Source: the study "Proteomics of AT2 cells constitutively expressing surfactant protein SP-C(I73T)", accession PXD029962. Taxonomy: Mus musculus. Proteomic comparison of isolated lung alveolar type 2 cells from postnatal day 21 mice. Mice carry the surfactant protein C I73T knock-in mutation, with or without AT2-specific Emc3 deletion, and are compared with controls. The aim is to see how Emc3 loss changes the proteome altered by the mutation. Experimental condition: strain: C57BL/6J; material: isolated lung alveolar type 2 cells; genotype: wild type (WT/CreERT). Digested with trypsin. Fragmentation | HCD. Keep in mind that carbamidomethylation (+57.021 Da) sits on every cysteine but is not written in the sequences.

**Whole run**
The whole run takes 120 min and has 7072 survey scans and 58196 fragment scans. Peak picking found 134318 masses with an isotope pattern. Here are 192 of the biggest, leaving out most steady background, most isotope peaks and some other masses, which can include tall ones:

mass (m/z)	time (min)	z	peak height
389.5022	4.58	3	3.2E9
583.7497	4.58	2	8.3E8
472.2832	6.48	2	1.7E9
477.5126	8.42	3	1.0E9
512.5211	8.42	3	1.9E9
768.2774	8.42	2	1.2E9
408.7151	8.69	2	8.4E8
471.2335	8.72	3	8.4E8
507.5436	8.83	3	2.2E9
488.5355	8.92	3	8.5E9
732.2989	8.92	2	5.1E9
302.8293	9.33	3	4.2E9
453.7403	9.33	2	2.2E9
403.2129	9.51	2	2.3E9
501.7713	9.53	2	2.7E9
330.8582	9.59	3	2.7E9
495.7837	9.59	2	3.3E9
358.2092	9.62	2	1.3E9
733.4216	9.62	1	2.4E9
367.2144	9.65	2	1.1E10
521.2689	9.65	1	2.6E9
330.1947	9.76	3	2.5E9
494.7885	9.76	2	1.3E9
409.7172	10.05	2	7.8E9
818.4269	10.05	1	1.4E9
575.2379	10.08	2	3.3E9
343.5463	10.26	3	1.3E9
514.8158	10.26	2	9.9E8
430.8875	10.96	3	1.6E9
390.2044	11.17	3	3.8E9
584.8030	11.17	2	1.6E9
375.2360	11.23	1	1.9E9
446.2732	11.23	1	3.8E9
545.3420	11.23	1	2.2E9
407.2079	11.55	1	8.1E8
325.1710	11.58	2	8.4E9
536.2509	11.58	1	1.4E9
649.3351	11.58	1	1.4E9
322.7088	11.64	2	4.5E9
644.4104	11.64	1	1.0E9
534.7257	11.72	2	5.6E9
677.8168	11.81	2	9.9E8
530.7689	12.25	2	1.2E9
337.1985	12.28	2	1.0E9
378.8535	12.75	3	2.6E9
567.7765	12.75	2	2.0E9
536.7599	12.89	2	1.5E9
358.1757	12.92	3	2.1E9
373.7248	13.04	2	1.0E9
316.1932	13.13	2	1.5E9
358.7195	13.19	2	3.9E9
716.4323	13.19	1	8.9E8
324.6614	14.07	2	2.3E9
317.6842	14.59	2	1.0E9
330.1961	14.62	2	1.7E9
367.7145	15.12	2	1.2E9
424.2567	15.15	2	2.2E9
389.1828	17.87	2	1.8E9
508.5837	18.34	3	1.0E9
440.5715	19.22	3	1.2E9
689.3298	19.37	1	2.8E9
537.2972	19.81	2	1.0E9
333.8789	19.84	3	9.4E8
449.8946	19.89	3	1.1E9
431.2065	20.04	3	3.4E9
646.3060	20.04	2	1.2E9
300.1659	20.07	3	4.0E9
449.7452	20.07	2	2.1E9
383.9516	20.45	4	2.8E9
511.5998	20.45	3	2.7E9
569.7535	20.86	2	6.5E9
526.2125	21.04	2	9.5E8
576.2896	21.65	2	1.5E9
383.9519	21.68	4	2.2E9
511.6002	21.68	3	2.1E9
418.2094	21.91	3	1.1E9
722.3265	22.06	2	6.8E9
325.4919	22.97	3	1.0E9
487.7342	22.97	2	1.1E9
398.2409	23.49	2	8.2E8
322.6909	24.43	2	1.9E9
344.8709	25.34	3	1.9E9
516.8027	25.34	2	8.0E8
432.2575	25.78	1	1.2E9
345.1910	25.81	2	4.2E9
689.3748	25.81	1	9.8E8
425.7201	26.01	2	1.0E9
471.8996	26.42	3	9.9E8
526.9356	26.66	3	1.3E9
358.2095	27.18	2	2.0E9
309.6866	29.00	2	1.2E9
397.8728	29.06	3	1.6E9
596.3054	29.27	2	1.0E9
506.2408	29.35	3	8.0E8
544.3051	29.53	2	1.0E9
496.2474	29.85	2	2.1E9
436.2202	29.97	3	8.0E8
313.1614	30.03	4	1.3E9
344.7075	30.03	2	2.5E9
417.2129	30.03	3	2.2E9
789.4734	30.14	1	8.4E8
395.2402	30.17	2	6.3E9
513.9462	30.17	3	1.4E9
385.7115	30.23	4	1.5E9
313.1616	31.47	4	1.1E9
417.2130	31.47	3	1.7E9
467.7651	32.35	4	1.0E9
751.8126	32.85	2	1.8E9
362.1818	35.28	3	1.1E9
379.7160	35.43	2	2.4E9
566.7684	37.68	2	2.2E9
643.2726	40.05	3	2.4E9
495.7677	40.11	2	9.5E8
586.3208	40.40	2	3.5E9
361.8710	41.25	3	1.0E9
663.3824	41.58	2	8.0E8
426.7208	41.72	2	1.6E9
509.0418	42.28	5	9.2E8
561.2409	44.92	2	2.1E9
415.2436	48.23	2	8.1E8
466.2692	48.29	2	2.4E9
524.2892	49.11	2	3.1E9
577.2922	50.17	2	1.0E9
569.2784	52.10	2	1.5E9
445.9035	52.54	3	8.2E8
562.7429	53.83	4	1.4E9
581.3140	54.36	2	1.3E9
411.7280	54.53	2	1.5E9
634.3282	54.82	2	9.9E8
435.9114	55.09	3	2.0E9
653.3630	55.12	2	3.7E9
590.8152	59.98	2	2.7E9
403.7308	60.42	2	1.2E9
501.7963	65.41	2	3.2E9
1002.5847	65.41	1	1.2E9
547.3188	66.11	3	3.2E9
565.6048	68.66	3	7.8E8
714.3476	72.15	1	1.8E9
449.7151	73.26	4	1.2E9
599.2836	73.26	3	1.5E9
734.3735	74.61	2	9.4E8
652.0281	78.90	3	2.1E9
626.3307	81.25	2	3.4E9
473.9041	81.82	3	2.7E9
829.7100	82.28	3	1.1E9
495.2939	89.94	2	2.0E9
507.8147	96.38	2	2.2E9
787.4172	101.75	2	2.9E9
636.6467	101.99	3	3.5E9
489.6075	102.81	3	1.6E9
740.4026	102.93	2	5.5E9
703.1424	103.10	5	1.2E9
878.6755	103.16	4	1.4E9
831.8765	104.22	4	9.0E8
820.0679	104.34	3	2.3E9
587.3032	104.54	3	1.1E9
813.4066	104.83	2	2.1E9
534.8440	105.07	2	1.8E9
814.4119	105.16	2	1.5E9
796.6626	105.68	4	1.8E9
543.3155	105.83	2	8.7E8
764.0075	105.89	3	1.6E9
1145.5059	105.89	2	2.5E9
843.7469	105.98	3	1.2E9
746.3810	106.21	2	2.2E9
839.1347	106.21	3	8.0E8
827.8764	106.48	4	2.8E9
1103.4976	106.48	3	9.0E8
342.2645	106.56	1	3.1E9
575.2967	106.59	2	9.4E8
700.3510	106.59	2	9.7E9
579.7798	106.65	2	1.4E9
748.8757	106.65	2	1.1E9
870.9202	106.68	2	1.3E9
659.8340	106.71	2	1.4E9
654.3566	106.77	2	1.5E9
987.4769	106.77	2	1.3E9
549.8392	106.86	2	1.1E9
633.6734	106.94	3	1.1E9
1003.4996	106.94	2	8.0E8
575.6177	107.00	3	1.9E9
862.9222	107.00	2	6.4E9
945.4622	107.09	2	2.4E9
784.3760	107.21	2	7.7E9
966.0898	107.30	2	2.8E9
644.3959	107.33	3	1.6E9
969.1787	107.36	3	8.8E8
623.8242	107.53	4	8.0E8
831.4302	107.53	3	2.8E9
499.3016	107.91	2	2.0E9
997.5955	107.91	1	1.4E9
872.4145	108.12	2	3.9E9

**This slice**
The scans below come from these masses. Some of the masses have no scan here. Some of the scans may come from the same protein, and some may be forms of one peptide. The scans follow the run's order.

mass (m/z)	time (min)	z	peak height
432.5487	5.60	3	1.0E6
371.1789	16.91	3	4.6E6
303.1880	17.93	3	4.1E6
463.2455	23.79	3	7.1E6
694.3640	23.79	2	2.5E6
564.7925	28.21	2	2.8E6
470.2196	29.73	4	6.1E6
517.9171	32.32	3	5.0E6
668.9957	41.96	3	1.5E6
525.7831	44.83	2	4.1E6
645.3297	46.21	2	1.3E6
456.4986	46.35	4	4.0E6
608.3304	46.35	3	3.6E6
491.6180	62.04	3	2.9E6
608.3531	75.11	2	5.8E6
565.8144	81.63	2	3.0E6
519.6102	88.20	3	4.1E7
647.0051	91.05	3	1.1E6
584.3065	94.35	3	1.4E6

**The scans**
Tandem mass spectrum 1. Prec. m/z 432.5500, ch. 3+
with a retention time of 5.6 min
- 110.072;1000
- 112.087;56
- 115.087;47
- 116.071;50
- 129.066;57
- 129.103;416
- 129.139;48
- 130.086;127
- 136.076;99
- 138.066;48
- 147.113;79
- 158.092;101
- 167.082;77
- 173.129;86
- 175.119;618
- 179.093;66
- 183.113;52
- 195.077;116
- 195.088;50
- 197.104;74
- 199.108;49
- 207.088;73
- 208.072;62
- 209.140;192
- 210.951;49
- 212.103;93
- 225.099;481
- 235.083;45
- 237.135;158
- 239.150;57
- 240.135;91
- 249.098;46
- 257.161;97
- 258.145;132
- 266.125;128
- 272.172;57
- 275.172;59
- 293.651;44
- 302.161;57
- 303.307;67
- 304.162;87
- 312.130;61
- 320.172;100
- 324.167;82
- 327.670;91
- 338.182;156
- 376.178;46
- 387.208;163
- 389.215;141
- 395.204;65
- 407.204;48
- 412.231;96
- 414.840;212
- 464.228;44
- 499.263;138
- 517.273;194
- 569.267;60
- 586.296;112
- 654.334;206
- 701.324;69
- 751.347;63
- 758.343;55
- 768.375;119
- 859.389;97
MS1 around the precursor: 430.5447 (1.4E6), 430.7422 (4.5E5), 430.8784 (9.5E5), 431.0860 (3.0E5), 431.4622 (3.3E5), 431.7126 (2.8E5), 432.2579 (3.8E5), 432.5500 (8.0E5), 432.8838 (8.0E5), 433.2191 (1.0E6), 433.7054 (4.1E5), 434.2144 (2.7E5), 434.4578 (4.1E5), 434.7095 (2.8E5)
Putative IDs:
* LSHVTGDSSHQK 99%
From: Centrosomal protein of 135 kDa (Cep135, Q6P5D4)
Fragment assignments: 110.072 -> imm. H | 129.103 -> y1-18 | 130.086 -> y1-17 | 147.113 -> y1 | 173.129 -> a2 | 183.113 -> b2-18 | 257.161 -> y2-18 | 258.145 -> y2-17 | 275.172 -> y2 | 293.651 -> y5(2+) | 312.130 -> int(SSH) | 320.172 -> b3-18 | 324.167 -> int(SHV) | 338.182 -> b3 | 395.204 -> y3-17 | 412.231 -> y3 | 499.263 -> y4 | 569.267 -> y5-17 | 586.296 -> y5 | 701.324 -> y6 | 758.343 -> y7 | 859.389 -> y8

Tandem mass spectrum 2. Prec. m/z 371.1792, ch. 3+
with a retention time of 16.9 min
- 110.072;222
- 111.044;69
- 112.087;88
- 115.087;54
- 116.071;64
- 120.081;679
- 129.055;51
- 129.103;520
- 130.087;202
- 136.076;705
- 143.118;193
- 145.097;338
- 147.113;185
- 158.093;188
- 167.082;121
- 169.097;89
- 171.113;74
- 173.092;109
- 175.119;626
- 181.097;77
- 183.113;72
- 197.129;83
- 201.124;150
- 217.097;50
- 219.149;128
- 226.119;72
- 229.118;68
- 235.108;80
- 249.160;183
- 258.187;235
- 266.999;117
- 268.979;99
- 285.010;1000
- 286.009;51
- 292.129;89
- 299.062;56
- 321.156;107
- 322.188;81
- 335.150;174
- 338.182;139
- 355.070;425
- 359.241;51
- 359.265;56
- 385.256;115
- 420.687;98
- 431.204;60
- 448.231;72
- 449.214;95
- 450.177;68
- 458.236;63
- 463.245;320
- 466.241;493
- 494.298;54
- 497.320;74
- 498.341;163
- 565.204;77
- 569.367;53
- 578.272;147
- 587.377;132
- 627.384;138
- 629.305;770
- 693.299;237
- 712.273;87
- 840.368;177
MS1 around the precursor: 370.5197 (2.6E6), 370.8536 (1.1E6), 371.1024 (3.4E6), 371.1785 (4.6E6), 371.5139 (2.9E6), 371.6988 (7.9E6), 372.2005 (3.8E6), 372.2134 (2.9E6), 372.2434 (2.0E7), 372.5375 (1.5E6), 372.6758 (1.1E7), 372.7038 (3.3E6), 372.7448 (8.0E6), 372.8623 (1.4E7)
Putative IDs:
* TAVFDDCRK 99%
From: Syntaxin-binding protein 3 (Stxbp3, Q60770)
Fragment assignments: 112.087 -> imm. R-17 | 120.081 -> imm. F | 129.103 -> y1-18 | 130.087 -> y1-17 | 145.097 -> a2 | 147.113 -> y1 | 173.092 -> b2 | 420.687 -> y6(2+) | 463.245 -> y3 | 578.272 -> y4 | 693.299 -> y5 | 840.368 -> y6

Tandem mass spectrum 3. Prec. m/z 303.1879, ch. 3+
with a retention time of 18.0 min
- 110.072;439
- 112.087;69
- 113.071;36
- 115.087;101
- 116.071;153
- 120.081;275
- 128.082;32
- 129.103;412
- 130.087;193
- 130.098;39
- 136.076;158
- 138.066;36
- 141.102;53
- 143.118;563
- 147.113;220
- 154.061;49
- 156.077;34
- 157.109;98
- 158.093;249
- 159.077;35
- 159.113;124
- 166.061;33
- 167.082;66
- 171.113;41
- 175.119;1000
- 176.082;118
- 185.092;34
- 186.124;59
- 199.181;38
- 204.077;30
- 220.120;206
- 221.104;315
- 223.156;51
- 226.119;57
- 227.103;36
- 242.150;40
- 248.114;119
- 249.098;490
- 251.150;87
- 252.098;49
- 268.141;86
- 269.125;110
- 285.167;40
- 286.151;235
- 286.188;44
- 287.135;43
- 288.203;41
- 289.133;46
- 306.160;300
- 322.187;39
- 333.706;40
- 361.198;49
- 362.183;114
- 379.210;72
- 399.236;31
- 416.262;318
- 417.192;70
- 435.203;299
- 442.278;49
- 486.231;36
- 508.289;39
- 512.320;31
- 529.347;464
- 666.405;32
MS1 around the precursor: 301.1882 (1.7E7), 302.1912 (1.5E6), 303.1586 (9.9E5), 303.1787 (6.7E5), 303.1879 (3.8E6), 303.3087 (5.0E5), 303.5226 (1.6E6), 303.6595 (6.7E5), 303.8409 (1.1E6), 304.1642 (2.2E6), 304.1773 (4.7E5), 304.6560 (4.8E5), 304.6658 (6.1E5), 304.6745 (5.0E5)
Putative IDs:
* LQHLIQR 95%
From: Centrosomal protein of 135 kDa (Cep135, Q6P5D4)
Fragment assignments: 110.072 -> imm. H | 112.087 -> imm. R-17 | 157.109 -> y1-18 | 158.093 -> y1-17 | 175.119 -> y1 | 242.150 -> b2 | 285.167 -> y2-18 | 286.151 -> y2-17 | 333.706 -> y5(2+) | 361.198 -> b3-18 | 362.183 -> b3-17 | 379.210 -> b3 | 399.236 -> y3-17 | 416.262 -> y3 | 512.320 -> y4-17 | 529.347 -> y4 | 666.405 -> y5

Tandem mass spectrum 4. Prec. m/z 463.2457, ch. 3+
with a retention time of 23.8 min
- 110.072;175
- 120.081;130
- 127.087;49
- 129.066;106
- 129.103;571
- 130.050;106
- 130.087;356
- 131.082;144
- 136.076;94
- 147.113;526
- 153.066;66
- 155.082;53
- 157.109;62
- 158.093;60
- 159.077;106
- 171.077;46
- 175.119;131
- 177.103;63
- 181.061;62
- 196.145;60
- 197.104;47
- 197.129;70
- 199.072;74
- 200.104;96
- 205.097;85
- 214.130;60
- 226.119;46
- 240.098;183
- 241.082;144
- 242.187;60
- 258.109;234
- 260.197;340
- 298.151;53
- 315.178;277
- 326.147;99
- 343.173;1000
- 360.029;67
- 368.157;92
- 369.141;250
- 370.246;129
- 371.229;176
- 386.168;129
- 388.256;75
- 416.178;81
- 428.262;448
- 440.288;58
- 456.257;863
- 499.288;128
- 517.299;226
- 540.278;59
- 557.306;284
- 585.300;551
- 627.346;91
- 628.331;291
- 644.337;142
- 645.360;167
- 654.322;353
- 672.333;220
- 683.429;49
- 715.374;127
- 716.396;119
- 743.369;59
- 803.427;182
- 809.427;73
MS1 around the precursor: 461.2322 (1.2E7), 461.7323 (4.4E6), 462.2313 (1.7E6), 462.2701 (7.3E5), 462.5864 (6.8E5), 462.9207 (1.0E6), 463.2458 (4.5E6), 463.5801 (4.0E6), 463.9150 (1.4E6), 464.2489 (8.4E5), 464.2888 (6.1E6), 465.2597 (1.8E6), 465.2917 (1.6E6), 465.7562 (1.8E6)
Putative IDs:
* RGELESAQEQIK 99%
From: Centrosomal protein of 135 kDa (Cep135, Q6P5D4)
Fragment assignments: 129.103 -> y1-18 | 130.087 -> y1-17 | 131.082 -> int(SA-28) | 147.113 -> y1 | 159.077 -> int(SA) | 197.104 -> b2-17 | 200.104 -> int(AQ) | 214.130 -> b2 | 240.098 -> int(QE-18) | 242.187 -> y2-18 | 258.109 -> int(QE) | 260.197 -> y2 | 315.178 -> a3 | 326.147 -> b3-17 | 343.173 -> b3 | 368.157 -> int(QEQ-18) | 370.246 -> y3-18 | 371.229 -> y3-17 | 386.168 -> int(QEQ) | 388.256 -> y3 | 416.178 -> int(ESAQ) | 428.262 -> a4 | 456.257 -> b4 | 499.288 -> y4-18 | 517.299 -> y4 | 557.306 -> a5 | 585.300 -> b5 | 627.346 -> y5-18 | 628.331 -> y5-17 | 644.337 -> a6 | 645.360 -> y5 | 654.322 -> b6-18 | 672.333 -> b6 | 715.374 -> a7 | 716.396 -> y6 | 743.369 -> b7 | 803.427 -> y7

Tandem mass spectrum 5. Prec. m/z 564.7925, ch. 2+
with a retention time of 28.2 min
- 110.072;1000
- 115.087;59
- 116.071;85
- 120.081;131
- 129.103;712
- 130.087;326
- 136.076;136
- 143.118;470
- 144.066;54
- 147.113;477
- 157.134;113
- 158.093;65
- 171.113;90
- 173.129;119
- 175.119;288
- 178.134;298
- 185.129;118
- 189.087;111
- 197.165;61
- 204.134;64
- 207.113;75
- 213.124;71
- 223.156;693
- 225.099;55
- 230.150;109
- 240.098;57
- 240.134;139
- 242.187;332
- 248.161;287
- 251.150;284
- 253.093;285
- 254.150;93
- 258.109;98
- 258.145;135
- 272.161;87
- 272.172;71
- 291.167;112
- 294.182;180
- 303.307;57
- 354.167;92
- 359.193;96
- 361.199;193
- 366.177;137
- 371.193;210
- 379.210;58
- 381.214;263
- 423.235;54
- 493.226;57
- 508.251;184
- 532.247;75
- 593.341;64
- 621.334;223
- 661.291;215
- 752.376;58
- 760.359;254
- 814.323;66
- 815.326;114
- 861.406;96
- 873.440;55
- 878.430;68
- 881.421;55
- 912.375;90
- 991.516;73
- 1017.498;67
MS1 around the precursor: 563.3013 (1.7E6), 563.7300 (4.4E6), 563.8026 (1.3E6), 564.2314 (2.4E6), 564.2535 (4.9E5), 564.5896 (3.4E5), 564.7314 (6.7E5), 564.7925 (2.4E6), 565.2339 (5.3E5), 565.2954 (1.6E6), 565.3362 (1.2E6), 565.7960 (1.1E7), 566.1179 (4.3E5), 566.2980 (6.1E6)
Putative IDs:
* HIQELMETK 99%
From: Centrosomal protein of 135 kDa (Cep135, Q6P5D4)
Fragment assignments: 110.072 -> imm. H | 129.103 -> y1-18 | 130.087 -> y1-17 | 147.113 -> y1 | 223.156 -> a2 | 230.150 -> y2-18 | 248.161 -> y2 | 251.150 -> b2 | 359.193 -> y3-18 | 361.199 -> b3-18 | 371.193 -> int(IQE) | 379.210 -> b3 | 508.251 -> b4 | 593.341 -> a5 | 621.334 -> b5 | 752.376 -> b6 | 861.406 -> y7-17 | 878.430 -> y7 | 881.421 -> b7 | 991.516 -> y8

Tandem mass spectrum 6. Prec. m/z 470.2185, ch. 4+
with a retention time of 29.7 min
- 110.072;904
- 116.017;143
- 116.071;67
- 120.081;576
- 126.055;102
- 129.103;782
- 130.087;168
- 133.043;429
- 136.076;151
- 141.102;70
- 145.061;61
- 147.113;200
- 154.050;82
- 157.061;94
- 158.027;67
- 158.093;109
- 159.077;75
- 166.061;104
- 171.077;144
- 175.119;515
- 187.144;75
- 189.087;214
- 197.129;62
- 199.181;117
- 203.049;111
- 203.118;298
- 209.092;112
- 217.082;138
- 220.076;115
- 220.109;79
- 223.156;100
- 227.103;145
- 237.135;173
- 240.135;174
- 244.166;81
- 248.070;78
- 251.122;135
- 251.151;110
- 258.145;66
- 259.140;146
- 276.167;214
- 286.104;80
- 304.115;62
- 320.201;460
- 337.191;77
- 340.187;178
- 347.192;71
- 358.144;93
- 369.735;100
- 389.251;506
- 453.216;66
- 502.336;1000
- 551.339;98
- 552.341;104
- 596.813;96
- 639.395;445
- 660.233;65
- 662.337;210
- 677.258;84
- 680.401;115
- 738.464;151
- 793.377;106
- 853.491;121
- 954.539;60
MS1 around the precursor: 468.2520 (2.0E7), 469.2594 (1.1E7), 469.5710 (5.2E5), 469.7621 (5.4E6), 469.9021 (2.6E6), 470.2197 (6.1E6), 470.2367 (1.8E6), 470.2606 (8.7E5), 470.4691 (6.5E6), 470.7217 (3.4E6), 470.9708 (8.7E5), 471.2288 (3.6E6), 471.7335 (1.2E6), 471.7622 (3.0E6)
Putative IDs:
* CSEKGDCSTDVHLITR 99%
From: Centrosomal protein of 135 kDa (Cep135, Q6P5D4)
Fragment assignments: 110.072 -> imm. H | 133.043 -> a1 | 158.093 -> y1-17 | 171.077 -> int(ST-18) | 175.119 -> y1 | 189.087 -> int(ST) | 217.082 -> int(SE) | 220.076 -> a2 | 223.156 -> int(HL-28) | 237.135 -> int(VH) | 240.135 -> int(EK-18) | 248.070 -> b2 | 251.151 -> int(HL) | 258.145 -> int(EK) | 259.140 -> y2-17 | 276.167 -> y2 | 286.104 -> int(STD-18) | 304.115 -> int(STD) | 320.201 -> y5(2+) | 369.735 -> y6(2+) | 389.251 -> y3 | 502.336 -> y4 | 639.395 -> y5 | 660.233 -> b6-17 | 677.258 -> b6 | 738.464 -> y6 | 853.491 -> y7 | 954.539 -> y8

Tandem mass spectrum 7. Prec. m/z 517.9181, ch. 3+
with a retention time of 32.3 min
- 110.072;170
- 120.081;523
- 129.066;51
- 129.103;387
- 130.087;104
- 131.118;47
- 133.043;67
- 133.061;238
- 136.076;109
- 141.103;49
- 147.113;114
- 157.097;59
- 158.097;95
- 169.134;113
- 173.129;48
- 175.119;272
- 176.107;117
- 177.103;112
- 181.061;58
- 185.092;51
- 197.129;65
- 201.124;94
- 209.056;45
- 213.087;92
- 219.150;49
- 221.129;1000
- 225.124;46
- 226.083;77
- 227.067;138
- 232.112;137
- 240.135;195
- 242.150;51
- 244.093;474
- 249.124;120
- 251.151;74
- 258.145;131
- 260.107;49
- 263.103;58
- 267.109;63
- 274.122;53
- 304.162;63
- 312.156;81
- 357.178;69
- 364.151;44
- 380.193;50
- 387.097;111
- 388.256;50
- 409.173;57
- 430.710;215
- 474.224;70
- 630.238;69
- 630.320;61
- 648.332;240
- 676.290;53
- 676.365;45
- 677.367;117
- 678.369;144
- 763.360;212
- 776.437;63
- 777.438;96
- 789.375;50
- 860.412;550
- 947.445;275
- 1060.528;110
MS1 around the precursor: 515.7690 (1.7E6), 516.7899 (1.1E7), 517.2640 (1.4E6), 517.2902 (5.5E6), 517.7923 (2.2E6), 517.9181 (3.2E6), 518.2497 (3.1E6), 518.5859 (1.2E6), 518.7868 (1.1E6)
Putative IDs:
* TFDQLSPDESKER 99%
From: Reticulocalbin-1 (Rcn1, Q05186)
Fragment assignments: 120.081 -> imm. F | 157.097 -> int(SP-28) | 173.129 -> int(LS-28) | 175.119 -> y1 | 185.092 -> int(SP) | 201.124 -> int(LS) | 213.087 -> int(PD) | 221.129 -> a2 | 240.135 -> int(KE-18) | 242.150 -> int(QL) | 244.093 -> int(DQ) | 249.124 -> b2 | 258.145 -> int(KE) | 263.103 -> int(FD) | 304.162 -> y2 | 357.178 -> int(DQL) | 364.151 -> b3 | 430.710 -> y7(2+) | 474.224 -> y8(2+) | 630.320 -> y5-18 | 648.332 -> y5 | 763.360 -> y6 | 789.375 -> b7 | 860.412 -> y7 | 947.445 -> y8 | 1060.528 -> y9

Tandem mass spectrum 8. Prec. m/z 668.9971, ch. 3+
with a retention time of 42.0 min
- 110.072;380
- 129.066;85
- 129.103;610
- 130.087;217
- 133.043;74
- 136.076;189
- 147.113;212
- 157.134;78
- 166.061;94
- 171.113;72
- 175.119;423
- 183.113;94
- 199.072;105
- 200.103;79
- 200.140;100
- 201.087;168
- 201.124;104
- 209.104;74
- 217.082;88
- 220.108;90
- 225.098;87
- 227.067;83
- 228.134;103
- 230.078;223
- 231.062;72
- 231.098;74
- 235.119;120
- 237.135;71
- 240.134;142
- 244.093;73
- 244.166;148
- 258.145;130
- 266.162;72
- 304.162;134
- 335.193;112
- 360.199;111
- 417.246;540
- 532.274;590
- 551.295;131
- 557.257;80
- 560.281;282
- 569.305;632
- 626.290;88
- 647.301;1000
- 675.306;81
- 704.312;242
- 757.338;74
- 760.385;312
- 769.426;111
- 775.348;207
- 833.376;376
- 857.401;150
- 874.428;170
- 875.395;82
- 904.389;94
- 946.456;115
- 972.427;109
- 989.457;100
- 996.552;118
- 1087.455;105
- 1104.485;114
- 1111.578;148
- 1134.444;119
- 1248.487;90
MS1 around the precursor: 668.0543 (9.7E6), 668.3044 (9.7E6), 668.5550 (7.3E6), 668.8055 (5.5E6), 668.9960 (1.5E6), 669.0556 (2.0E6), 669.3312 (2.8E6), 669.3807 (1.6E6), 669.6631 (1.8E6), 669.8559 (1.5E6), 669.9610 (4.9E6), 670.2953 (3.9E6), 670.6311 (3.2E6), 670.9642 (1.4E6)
Putative IDs:
* LCKTEQDLALGTDAEGQR 90%
From: Syntaxin-binding protein 3 (Stxbp3, Q60770)
Fragment assignments: 133.043 -> imm. C(cam) | 175.119 -> y1 | 360.199 -> y3 | 560.281 -> y5 | 675.306 -> y6 | 833.376 -> y8 | 875.395 -> b7 | 946.456 -> y9
Probably mixed in: GAVDGGLSIPHSTK/2 at m/z 669.86, with 129.066 -> b2 | 147.113 -> y1 | 228.134 -> b3 | 335.193 -> y3 | 569.305 -> y5 | 769.426 -> y7 | 996.552 -> y10 | 1111.578 -> y11

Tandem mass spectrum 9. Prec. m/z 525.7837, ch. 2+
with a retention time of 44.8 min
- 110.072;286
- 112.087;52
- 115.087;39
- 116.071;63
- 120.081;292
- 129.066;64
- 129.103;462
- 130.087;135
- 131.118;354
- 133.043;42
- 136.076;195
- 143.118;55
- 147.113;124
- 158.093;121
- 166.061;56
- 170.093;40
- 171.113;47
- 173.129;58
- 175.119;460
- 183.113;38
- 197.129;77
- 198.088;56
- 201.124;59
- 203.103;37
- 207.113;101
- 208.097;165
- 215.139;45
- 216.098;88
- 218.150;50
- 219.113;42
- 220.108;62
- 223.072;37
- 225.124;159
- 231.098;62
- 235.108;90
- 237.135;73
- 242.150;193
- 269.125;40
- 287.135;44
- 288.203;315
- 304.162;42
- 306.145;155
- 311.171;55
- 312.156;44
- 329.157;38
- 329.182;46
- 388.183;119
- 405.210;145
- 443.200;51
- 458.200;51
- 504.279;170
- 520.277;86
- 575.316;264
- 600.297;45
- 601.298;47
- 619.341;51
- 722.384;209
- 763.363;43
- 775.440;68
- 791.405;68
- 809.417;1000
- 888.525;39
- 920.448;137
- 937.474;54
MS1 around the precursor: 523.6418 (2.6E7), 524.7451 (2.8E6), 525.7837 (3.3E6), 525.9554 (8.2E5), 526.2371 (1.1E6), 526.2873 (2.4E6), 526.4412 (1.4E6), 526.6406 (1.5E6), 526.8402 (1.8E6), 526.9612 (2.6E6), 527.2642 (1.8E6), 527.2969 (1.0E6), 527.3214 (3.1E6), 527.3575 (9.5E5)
Putative IDs:
* LQSFAVTER 99%
From: Centrosomal protein of 135 kDa (Cep135, Q6P5D4)
Fragment assignments: 112.087 -> imm. R-17 | 120.081 -> imm. F | 143.118 -> int(AV-28) | 158.093 -> y1-17 | 171.113 -> int(AV) | 173.129 -> int(VT-28) | 175.119 -> y1 | 183.113 -> int(VT-18) | 198.088 -> int(QS-18) | 201.124 -> int(VT) | 203.103 -> int(TE-28) | 207.113 -> int(SF-28) | 216.098 -> int(QS) | 219.113 -> int(FA) | 225.124 -> b2-17 | 231.098 -> int(TE) | 235.108 -> int(SF) | 242.150 -> b2 | 287.135 -> y2-17 | 304.162 -> y2 | 306.145 -> int(SFA) | 311.171 -> b3-18 | 312.156 -> b3-17 | 329.182 -> b3 | 388.183 -> y3-17 | 405.210 -> y3 | 504.279 -> y4 | 575.316 -> y5 | 722.384 -> y6 | 791.405 -> y7-18 | 809.417 -> y7 | 920.448 -> y8-17 | 937.474 -> y8

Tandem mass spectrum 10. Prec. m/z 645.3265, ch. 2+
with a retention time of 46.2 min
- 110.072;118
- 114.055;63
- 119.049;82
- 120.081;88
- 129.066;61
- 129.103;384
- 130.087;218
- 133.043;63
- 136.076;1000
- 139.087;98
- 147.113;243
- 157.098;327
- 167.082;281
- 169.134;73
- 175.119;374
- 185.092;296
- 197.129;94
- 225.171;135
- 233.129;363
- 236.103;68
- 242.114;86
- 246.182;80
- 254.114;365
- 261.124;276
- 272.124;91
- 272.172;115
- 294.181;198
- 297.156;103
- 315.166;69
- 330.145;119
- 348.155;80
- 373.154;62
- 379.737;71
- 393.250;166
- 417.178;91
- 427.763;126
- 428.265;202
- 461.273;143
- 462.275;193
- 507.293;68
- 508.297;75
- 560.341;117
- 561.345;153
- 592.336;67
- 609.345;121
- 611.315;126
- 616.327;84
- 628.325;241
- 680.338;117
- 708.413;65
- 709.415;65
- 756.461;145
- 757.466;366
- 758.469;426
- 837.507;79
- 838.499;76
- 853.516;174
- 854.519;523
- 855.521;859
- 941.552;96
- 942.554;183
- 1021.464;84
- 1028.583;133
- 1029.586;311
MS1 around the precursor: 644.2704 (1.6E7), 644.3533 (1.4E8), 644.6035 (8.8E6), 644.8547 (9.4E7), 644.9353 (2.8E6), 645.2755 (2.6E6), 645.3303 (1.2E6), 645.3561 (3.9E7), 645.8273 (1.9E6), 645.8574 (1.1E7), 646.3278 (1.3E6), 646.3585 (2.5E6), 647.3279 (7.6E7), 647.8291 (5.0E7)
Putative IDs: unidentified

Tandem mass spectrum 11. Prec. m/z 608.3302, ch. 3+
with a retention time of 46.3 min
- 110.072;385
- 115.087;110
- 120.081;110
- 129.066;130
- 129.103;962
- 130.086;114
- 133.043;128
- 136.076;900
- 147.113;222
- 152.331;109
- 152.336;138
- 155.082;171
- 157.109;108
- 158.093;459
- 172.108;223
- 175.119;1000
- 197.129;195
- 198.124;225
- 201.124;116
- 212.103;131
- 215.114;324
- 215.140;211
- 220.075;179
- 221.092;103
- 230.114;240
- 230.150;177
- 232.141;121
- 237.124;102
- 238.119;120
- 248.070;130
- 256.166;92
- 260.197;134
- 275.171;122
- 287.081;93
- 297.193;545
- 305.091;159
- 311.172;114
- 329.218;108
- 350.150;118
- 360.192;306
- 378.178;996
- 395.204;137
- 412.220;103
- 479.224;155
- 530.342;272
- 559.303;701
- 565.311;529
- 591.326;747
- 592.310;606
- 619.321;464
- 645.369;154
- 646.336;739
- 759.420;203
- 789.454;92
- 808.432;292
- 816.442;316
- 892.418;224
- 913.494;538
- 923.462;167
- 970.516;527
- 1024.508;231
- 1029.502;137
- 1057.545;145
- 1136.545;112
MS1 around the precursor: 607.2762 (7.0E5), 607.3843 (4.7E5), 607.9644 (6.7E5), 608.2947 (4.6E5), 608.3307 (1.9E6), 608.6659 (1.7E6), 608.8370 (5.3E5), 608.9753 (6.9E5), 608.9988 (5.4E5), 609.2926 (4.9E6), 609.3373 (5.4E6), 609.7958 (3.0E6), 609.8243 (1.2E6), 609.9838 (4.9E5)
Putative IDs:
* TKVTQLQTDYDNLKR 99%
From: Centrosomal protein of 135 kDa (Cep135, Q6P5D4)
Fragment assignments: 136.076 -> imm. Y | 157.109 -> y1-18 | 158.093 -> y1-17 | 175.119 -> y1 | 230.150 -> b2 | 329.218 -> b3 | 530.342 -> y4 | 645.369 -> y5 | 808.432 -> y6 | 923.462 -> y7 | 1024.508 -> y8
Probably mixed in: CSGPGLSPGMVR/2 at m/z 609.29, with 248.070 -> b2 | 305.091 -> b3 | 559.303 -> y5 | 646.336 -> y6 | 759.420 -> y7 | 816.442 -> y8 | 913.494 -> y9 | 970.516 -> y10 | 1057.545 -> y11

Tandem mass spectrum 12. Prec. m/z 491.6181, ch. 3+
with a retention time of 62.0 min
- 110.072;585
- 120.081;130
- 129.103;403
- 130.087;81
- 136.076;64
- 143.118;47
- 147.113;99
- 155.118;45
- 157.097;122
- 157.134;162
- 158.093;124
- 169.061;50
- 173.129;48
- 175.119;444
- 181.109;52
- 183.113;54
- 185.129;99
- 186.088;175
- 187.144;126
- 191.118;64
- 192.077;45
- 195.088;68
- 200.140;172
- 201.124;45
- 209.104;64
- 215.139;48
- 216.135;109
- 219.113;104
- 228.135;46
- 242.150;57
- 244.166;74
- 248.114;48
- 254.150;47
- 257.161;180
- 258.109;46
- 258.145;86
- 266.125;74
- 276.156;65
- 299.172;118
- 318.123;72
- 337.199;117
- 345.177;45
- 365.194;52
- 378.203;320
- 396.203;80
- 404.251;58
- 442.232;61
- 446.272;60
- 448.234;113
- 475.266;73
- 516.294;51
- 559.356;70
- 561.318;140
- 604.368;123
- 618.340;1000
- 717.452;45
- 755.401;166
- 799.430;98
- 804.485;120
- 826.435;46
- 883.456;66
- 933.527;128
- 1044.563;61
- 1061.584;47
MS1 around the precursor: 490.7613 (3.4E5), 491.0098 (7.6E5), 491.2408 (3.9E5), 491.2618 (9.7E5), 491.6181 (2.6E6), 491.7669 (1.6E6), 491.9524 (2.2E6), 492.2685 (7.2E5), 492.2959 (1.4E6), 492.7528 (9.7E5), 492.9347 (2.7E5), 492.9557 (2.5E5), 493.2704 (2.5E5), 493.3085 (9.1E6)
Putative IDs:
* IANLQESLLSKEK 99%
From: Centrosomal protein of 135 kDa (Cep135, Q6P5D4)
Fragment assignments: 129.103 -> y1-18 | 130.087 -> y1-17 | 147.113 -> y1 | 157.134 -> a2 | 185.129 -> b2 | 258.145 -> y2-18 | 276.156 -> y2 | 299.172 -> b3 | 404.251 -> y3 | 604.368 -> y5 | 717.452 -> y6 | 804.485 -> y7 | 933.527 -> y8 | 1044.563 -> y9-17 | 1061.584 -> y9

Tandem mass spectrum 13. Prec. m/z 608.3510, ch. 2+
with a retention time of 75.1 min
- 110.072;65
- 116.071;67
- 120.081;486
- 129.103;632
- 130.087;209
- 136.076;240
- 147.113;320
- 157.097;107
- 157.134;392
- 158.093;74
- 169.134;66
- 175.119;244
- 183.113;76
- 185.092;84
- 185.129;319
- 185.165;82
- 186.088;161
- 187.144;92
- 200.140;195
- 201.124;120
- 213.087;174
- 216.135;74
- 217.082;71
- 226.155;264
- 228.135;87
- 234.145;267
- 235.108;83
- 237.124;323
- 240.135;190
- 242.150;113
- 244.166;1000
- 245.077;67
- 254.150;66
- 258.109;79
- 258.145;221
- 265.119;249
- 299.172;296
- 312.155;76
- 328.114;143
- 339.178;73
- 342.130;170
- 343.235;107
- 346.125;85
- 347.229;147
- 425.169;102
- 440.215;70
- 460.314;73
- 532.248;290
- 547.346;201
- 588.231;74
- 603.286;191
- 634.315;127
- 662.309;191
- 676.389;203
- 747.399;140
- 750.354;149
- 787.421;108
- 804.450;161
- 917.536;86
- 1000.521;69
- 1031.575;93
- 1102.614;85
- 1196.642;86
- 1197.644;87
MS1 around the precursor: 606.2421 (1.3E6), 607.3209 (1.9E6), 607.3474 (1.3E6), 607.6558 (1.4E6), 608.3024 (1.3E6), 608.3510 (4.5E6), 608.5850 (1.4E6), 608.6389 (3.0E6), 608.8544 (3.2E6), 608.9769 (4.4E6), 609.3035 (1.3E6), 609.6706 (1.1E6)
Compared with scan 12, this peptide measures about 257.15 Da lighter. Recurring here: scan 12's b2, b3 and y1. Shifted by that mass: scan 12's y5 to 347.229 (y3 here), y6 to 460.314 (y4 here), y7 to 547.346 (y5 here), y8 to 676.389 (y6 here), y9 to 804.450 (y7 here).
Putative IDs:
* IANLQESLLSK 99%
From: Centrosomal protein of 135 kDa (Cep135, Q6P5D4)
Fragment assignments: 129.103 -> y1-18 | 130.087 -> y1-17 | 147.113 -> y1 | 157.134 -> a2 | 185.129 -> b2 | 216.135 -> y2-18 | 234.145 -> y2 | 299.172 -> b3 | 347.229 -> y3 | 460.314 -> y4 | 547.346 -> y5 | 676.389 -> y6 | 787.421 -> y7-17 | 804.450 -> y7 | 917.536 -> y8 | 1031.575 -> y9 | 1102.614 -> y10

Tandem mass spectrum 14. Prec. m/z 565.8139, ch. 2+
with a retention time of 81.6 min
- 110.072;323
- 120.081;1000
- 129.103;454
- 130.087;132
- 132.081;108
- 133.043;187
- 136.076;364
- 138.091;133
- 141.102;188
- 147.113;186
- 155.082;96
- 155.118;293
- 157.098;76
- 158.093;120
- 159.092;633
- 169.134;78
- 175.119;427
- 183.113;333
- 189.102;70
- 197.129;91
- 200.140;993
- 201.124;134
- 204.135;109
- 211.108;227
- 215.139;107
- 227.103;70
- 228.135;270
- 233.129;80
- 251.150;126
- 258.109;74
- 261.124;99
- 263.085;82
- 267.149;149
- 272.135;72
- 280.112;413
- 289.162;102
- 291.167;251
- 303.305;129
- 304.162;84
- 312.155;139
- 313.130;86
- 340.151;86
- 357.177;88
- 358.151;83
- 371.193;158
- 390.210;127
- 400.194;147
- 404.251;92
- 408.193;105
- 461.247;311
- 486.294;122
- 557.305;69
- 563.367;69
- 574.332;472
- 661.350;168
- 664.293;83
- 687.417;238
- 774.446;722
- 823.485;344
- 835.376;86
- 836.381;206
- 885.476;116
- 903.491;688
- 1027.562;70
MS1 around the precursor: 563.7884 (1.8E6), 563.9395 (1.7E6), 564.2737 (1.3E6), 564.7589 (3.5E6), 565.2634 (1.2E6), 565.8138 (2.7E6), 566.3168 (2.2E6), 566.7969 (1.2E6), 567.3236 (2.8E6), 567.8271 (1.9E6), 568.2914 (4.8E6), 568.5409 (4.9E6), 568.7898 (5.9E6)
Putative IDs:
* NLESLLATNR 99%
From: Centrosomal protein of 135 kDa (Cep135, Q6P5D4)
Fragment assignments: 158.093 -> y1-17 | 175.119 -> y1 | 200.140 -> a2 | 211.108 -> b2-17 | 228.135 -> b2 | 272.135 -> y2-17 | 289.162 -> y2 | 340.151 -> b3-17 | 357.177 -> b3 | 390.210 -> y3 | 461.247 -> y4 | 557.305 -> parent-17(2+) | 574.332 -> y5 | 687.417 -> y6 | 774.446 -> y7 | 885.476 -> y8-18 | 903.491 -> y8
Probably mixed in: NGWLEQISGK/2 at m/z 566.29, with 147.113 -> y1 | 204.135 -> y2 | 291.167 -> y3 | 358.151 -> b3 | 404.251 -> y4 | 661.350 -> y6

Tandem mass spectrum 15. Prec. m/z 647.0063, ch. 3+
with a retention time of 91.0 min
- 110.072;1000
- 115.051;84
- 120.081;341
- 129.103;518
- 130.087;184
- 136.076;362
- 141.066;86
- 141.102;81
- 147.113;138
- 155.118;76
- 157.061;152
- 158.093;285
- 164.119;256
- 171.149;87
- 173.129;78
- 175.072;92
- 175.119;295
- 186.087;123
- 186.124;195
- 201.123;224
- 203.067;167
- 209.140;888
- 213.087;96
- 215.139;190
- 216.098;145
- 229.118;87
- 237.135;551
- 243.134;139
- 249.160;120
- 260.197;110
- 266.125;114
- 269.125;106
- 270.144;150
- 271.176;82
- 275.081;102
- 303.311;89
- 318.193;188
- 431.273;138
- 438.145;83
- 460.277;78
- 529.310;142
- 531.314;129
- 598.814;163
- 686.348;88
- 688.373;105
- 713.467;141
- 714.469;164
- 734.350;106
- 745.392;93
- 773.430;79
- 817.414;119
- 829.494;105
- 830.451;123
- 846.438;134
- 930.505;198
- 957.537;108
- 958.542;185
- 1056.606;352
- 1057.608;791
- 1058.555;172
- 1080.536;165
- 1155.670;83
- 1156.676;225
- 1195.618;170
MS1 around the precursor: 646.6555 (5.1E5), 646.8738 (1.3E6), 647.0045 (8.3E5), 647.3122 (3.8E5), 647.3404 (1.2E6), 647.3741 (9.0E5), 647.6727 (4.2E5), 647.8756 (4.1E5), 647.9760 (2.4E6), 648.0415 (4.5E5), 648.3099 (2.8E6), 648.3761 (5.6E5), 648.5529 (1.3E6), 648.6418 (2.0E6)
Putative IDs:
* SDLETVVHQLEQEKQR 99%
From: Centrosomal protein of 135 kDa (Cep135, Q6P5D4)
Fragment assignments: 110.072 -> imm. H | 158.093 -> y1-17 | 175.072 -> a2 | 175.119 -> y1 | 203.067 -> b2 | 431.273 -> y3 | 688.373 -> y5 | 817.414 -> y6 | 930.505 -> y7 | 1058.555 -> y8 | 1195.618 -> y9

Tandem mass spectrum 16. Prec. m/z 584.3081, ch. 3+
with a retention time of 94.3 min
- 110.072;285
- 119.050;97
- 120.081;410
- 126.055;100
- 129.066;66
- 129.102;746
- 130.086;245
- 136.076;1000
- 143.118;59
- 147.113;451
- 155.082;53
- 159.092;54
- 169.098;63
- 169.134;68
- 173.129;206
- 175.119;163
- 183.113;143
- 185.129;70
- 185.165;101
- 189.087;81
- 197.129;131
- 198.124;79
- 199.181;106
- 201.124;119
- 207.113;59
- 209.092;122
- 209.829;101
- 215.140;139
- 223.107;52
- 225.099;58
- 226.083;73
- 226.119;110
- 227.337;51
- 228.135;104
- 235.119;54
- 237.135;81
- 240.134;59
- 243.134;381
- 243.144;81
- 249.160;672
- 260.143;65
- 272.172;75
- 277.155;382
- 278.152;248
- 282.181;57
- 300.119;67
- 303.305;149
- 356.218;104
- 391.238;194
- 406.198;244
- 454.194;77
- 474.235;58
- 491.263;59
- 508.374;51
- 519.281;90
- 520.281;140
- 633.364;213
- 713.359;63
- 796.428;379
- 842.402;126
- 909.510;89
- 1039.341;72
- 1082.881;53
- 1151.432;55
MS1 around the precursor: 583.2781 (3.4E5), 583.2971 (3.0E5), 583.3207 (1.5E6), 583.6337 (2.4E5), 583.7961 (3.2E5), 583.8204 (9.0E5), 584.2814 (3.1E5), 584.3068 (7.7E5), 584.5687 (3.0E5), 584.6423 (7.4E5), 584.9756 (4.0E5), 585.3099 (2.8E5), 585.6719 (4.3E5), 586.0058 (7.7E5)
Putative IDs:
* LNKENNELYLELMK 99%
From: Centrosomal protein of 135 kDa (Cep135, Q6P5D4)
Fragment assignments: 129.102 -> y1-18 | 130.086 -> y1-17 | 136.076 -> imm. Y | 147.113 -> y1 | 228.135 -> b2 | 260.143 -> y2-18 | 278.152 -> y2 | 356.218 -> int(LEL) | 391.238 -> y3 | 406.198 -> int(ELY) | 519.281 -> int(ELYL) | 520.281 -> y4 | 633.364 -> y5 | 713.359 -> b6 | 796.428 -> y6 | 842.402 -> b7 | 909.510 -> y7

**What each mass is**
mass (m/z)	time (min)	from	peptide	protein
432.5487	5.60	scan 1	LSHVTGDSSHQK	Cep135
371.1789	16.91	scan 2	TAVFDDCRK	Stxbp3
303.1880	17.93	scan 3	LQHLIQR	Cep135
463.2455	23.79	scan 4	RGELESAQEQIK	Cep135
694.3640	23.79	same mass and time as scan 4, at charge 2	RGELESAQEQIK	Cep135
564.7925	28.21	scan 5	HIQELMETK	Cep135
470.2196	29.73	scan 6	CSEKGDCSTDVHLITR	Cep135
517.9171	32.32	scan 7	TFDQLSPDESKER	Rcn1
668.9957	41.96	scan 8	LCKTEQDLALGTDAEGQR	Stxbp3
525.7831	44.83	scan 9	LQSFAVTER	Cep135
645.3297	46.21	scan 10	unlabelled	-
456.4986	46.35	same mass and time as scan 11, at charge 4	TKVTQLQTDYDNLKR	Cep135
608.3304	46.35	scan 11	TKVTQLQTDYDNLKR	Cep135
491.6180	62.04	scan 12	IANLQESLLSKEK	Cep135
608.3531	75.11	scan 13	IANLQESLLSK	Cep135
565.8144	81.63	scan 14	NLESLLATNR	Cep135
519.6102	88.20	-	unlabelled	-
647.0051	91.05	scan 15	SDLETVVHQLEQEKQR	Cep135
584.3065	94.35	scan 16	LNKENNELYLELMK	Cep135

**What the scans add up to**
- Scans 1, 3, 4, 5, 6, 9, 11, 12, 13, 14, 15 and 16: 12 peptides of Centrosomal protein of 135 kDa (Cep135, Q6P5D4). These scans cover residues 78-91, 290-298, 390-405, 410-418, 464-470, 488-503, 652-663, 691-702, 750-762, 1032-1041 and 1084-1098 of its 1140 residues.
- Scans 2 and 8: 2 peptides of Syntaxin-binding protein 3 (Stxbp3, Q60770). These scans cover residues 20-28 and 365-382 of its 592 residues.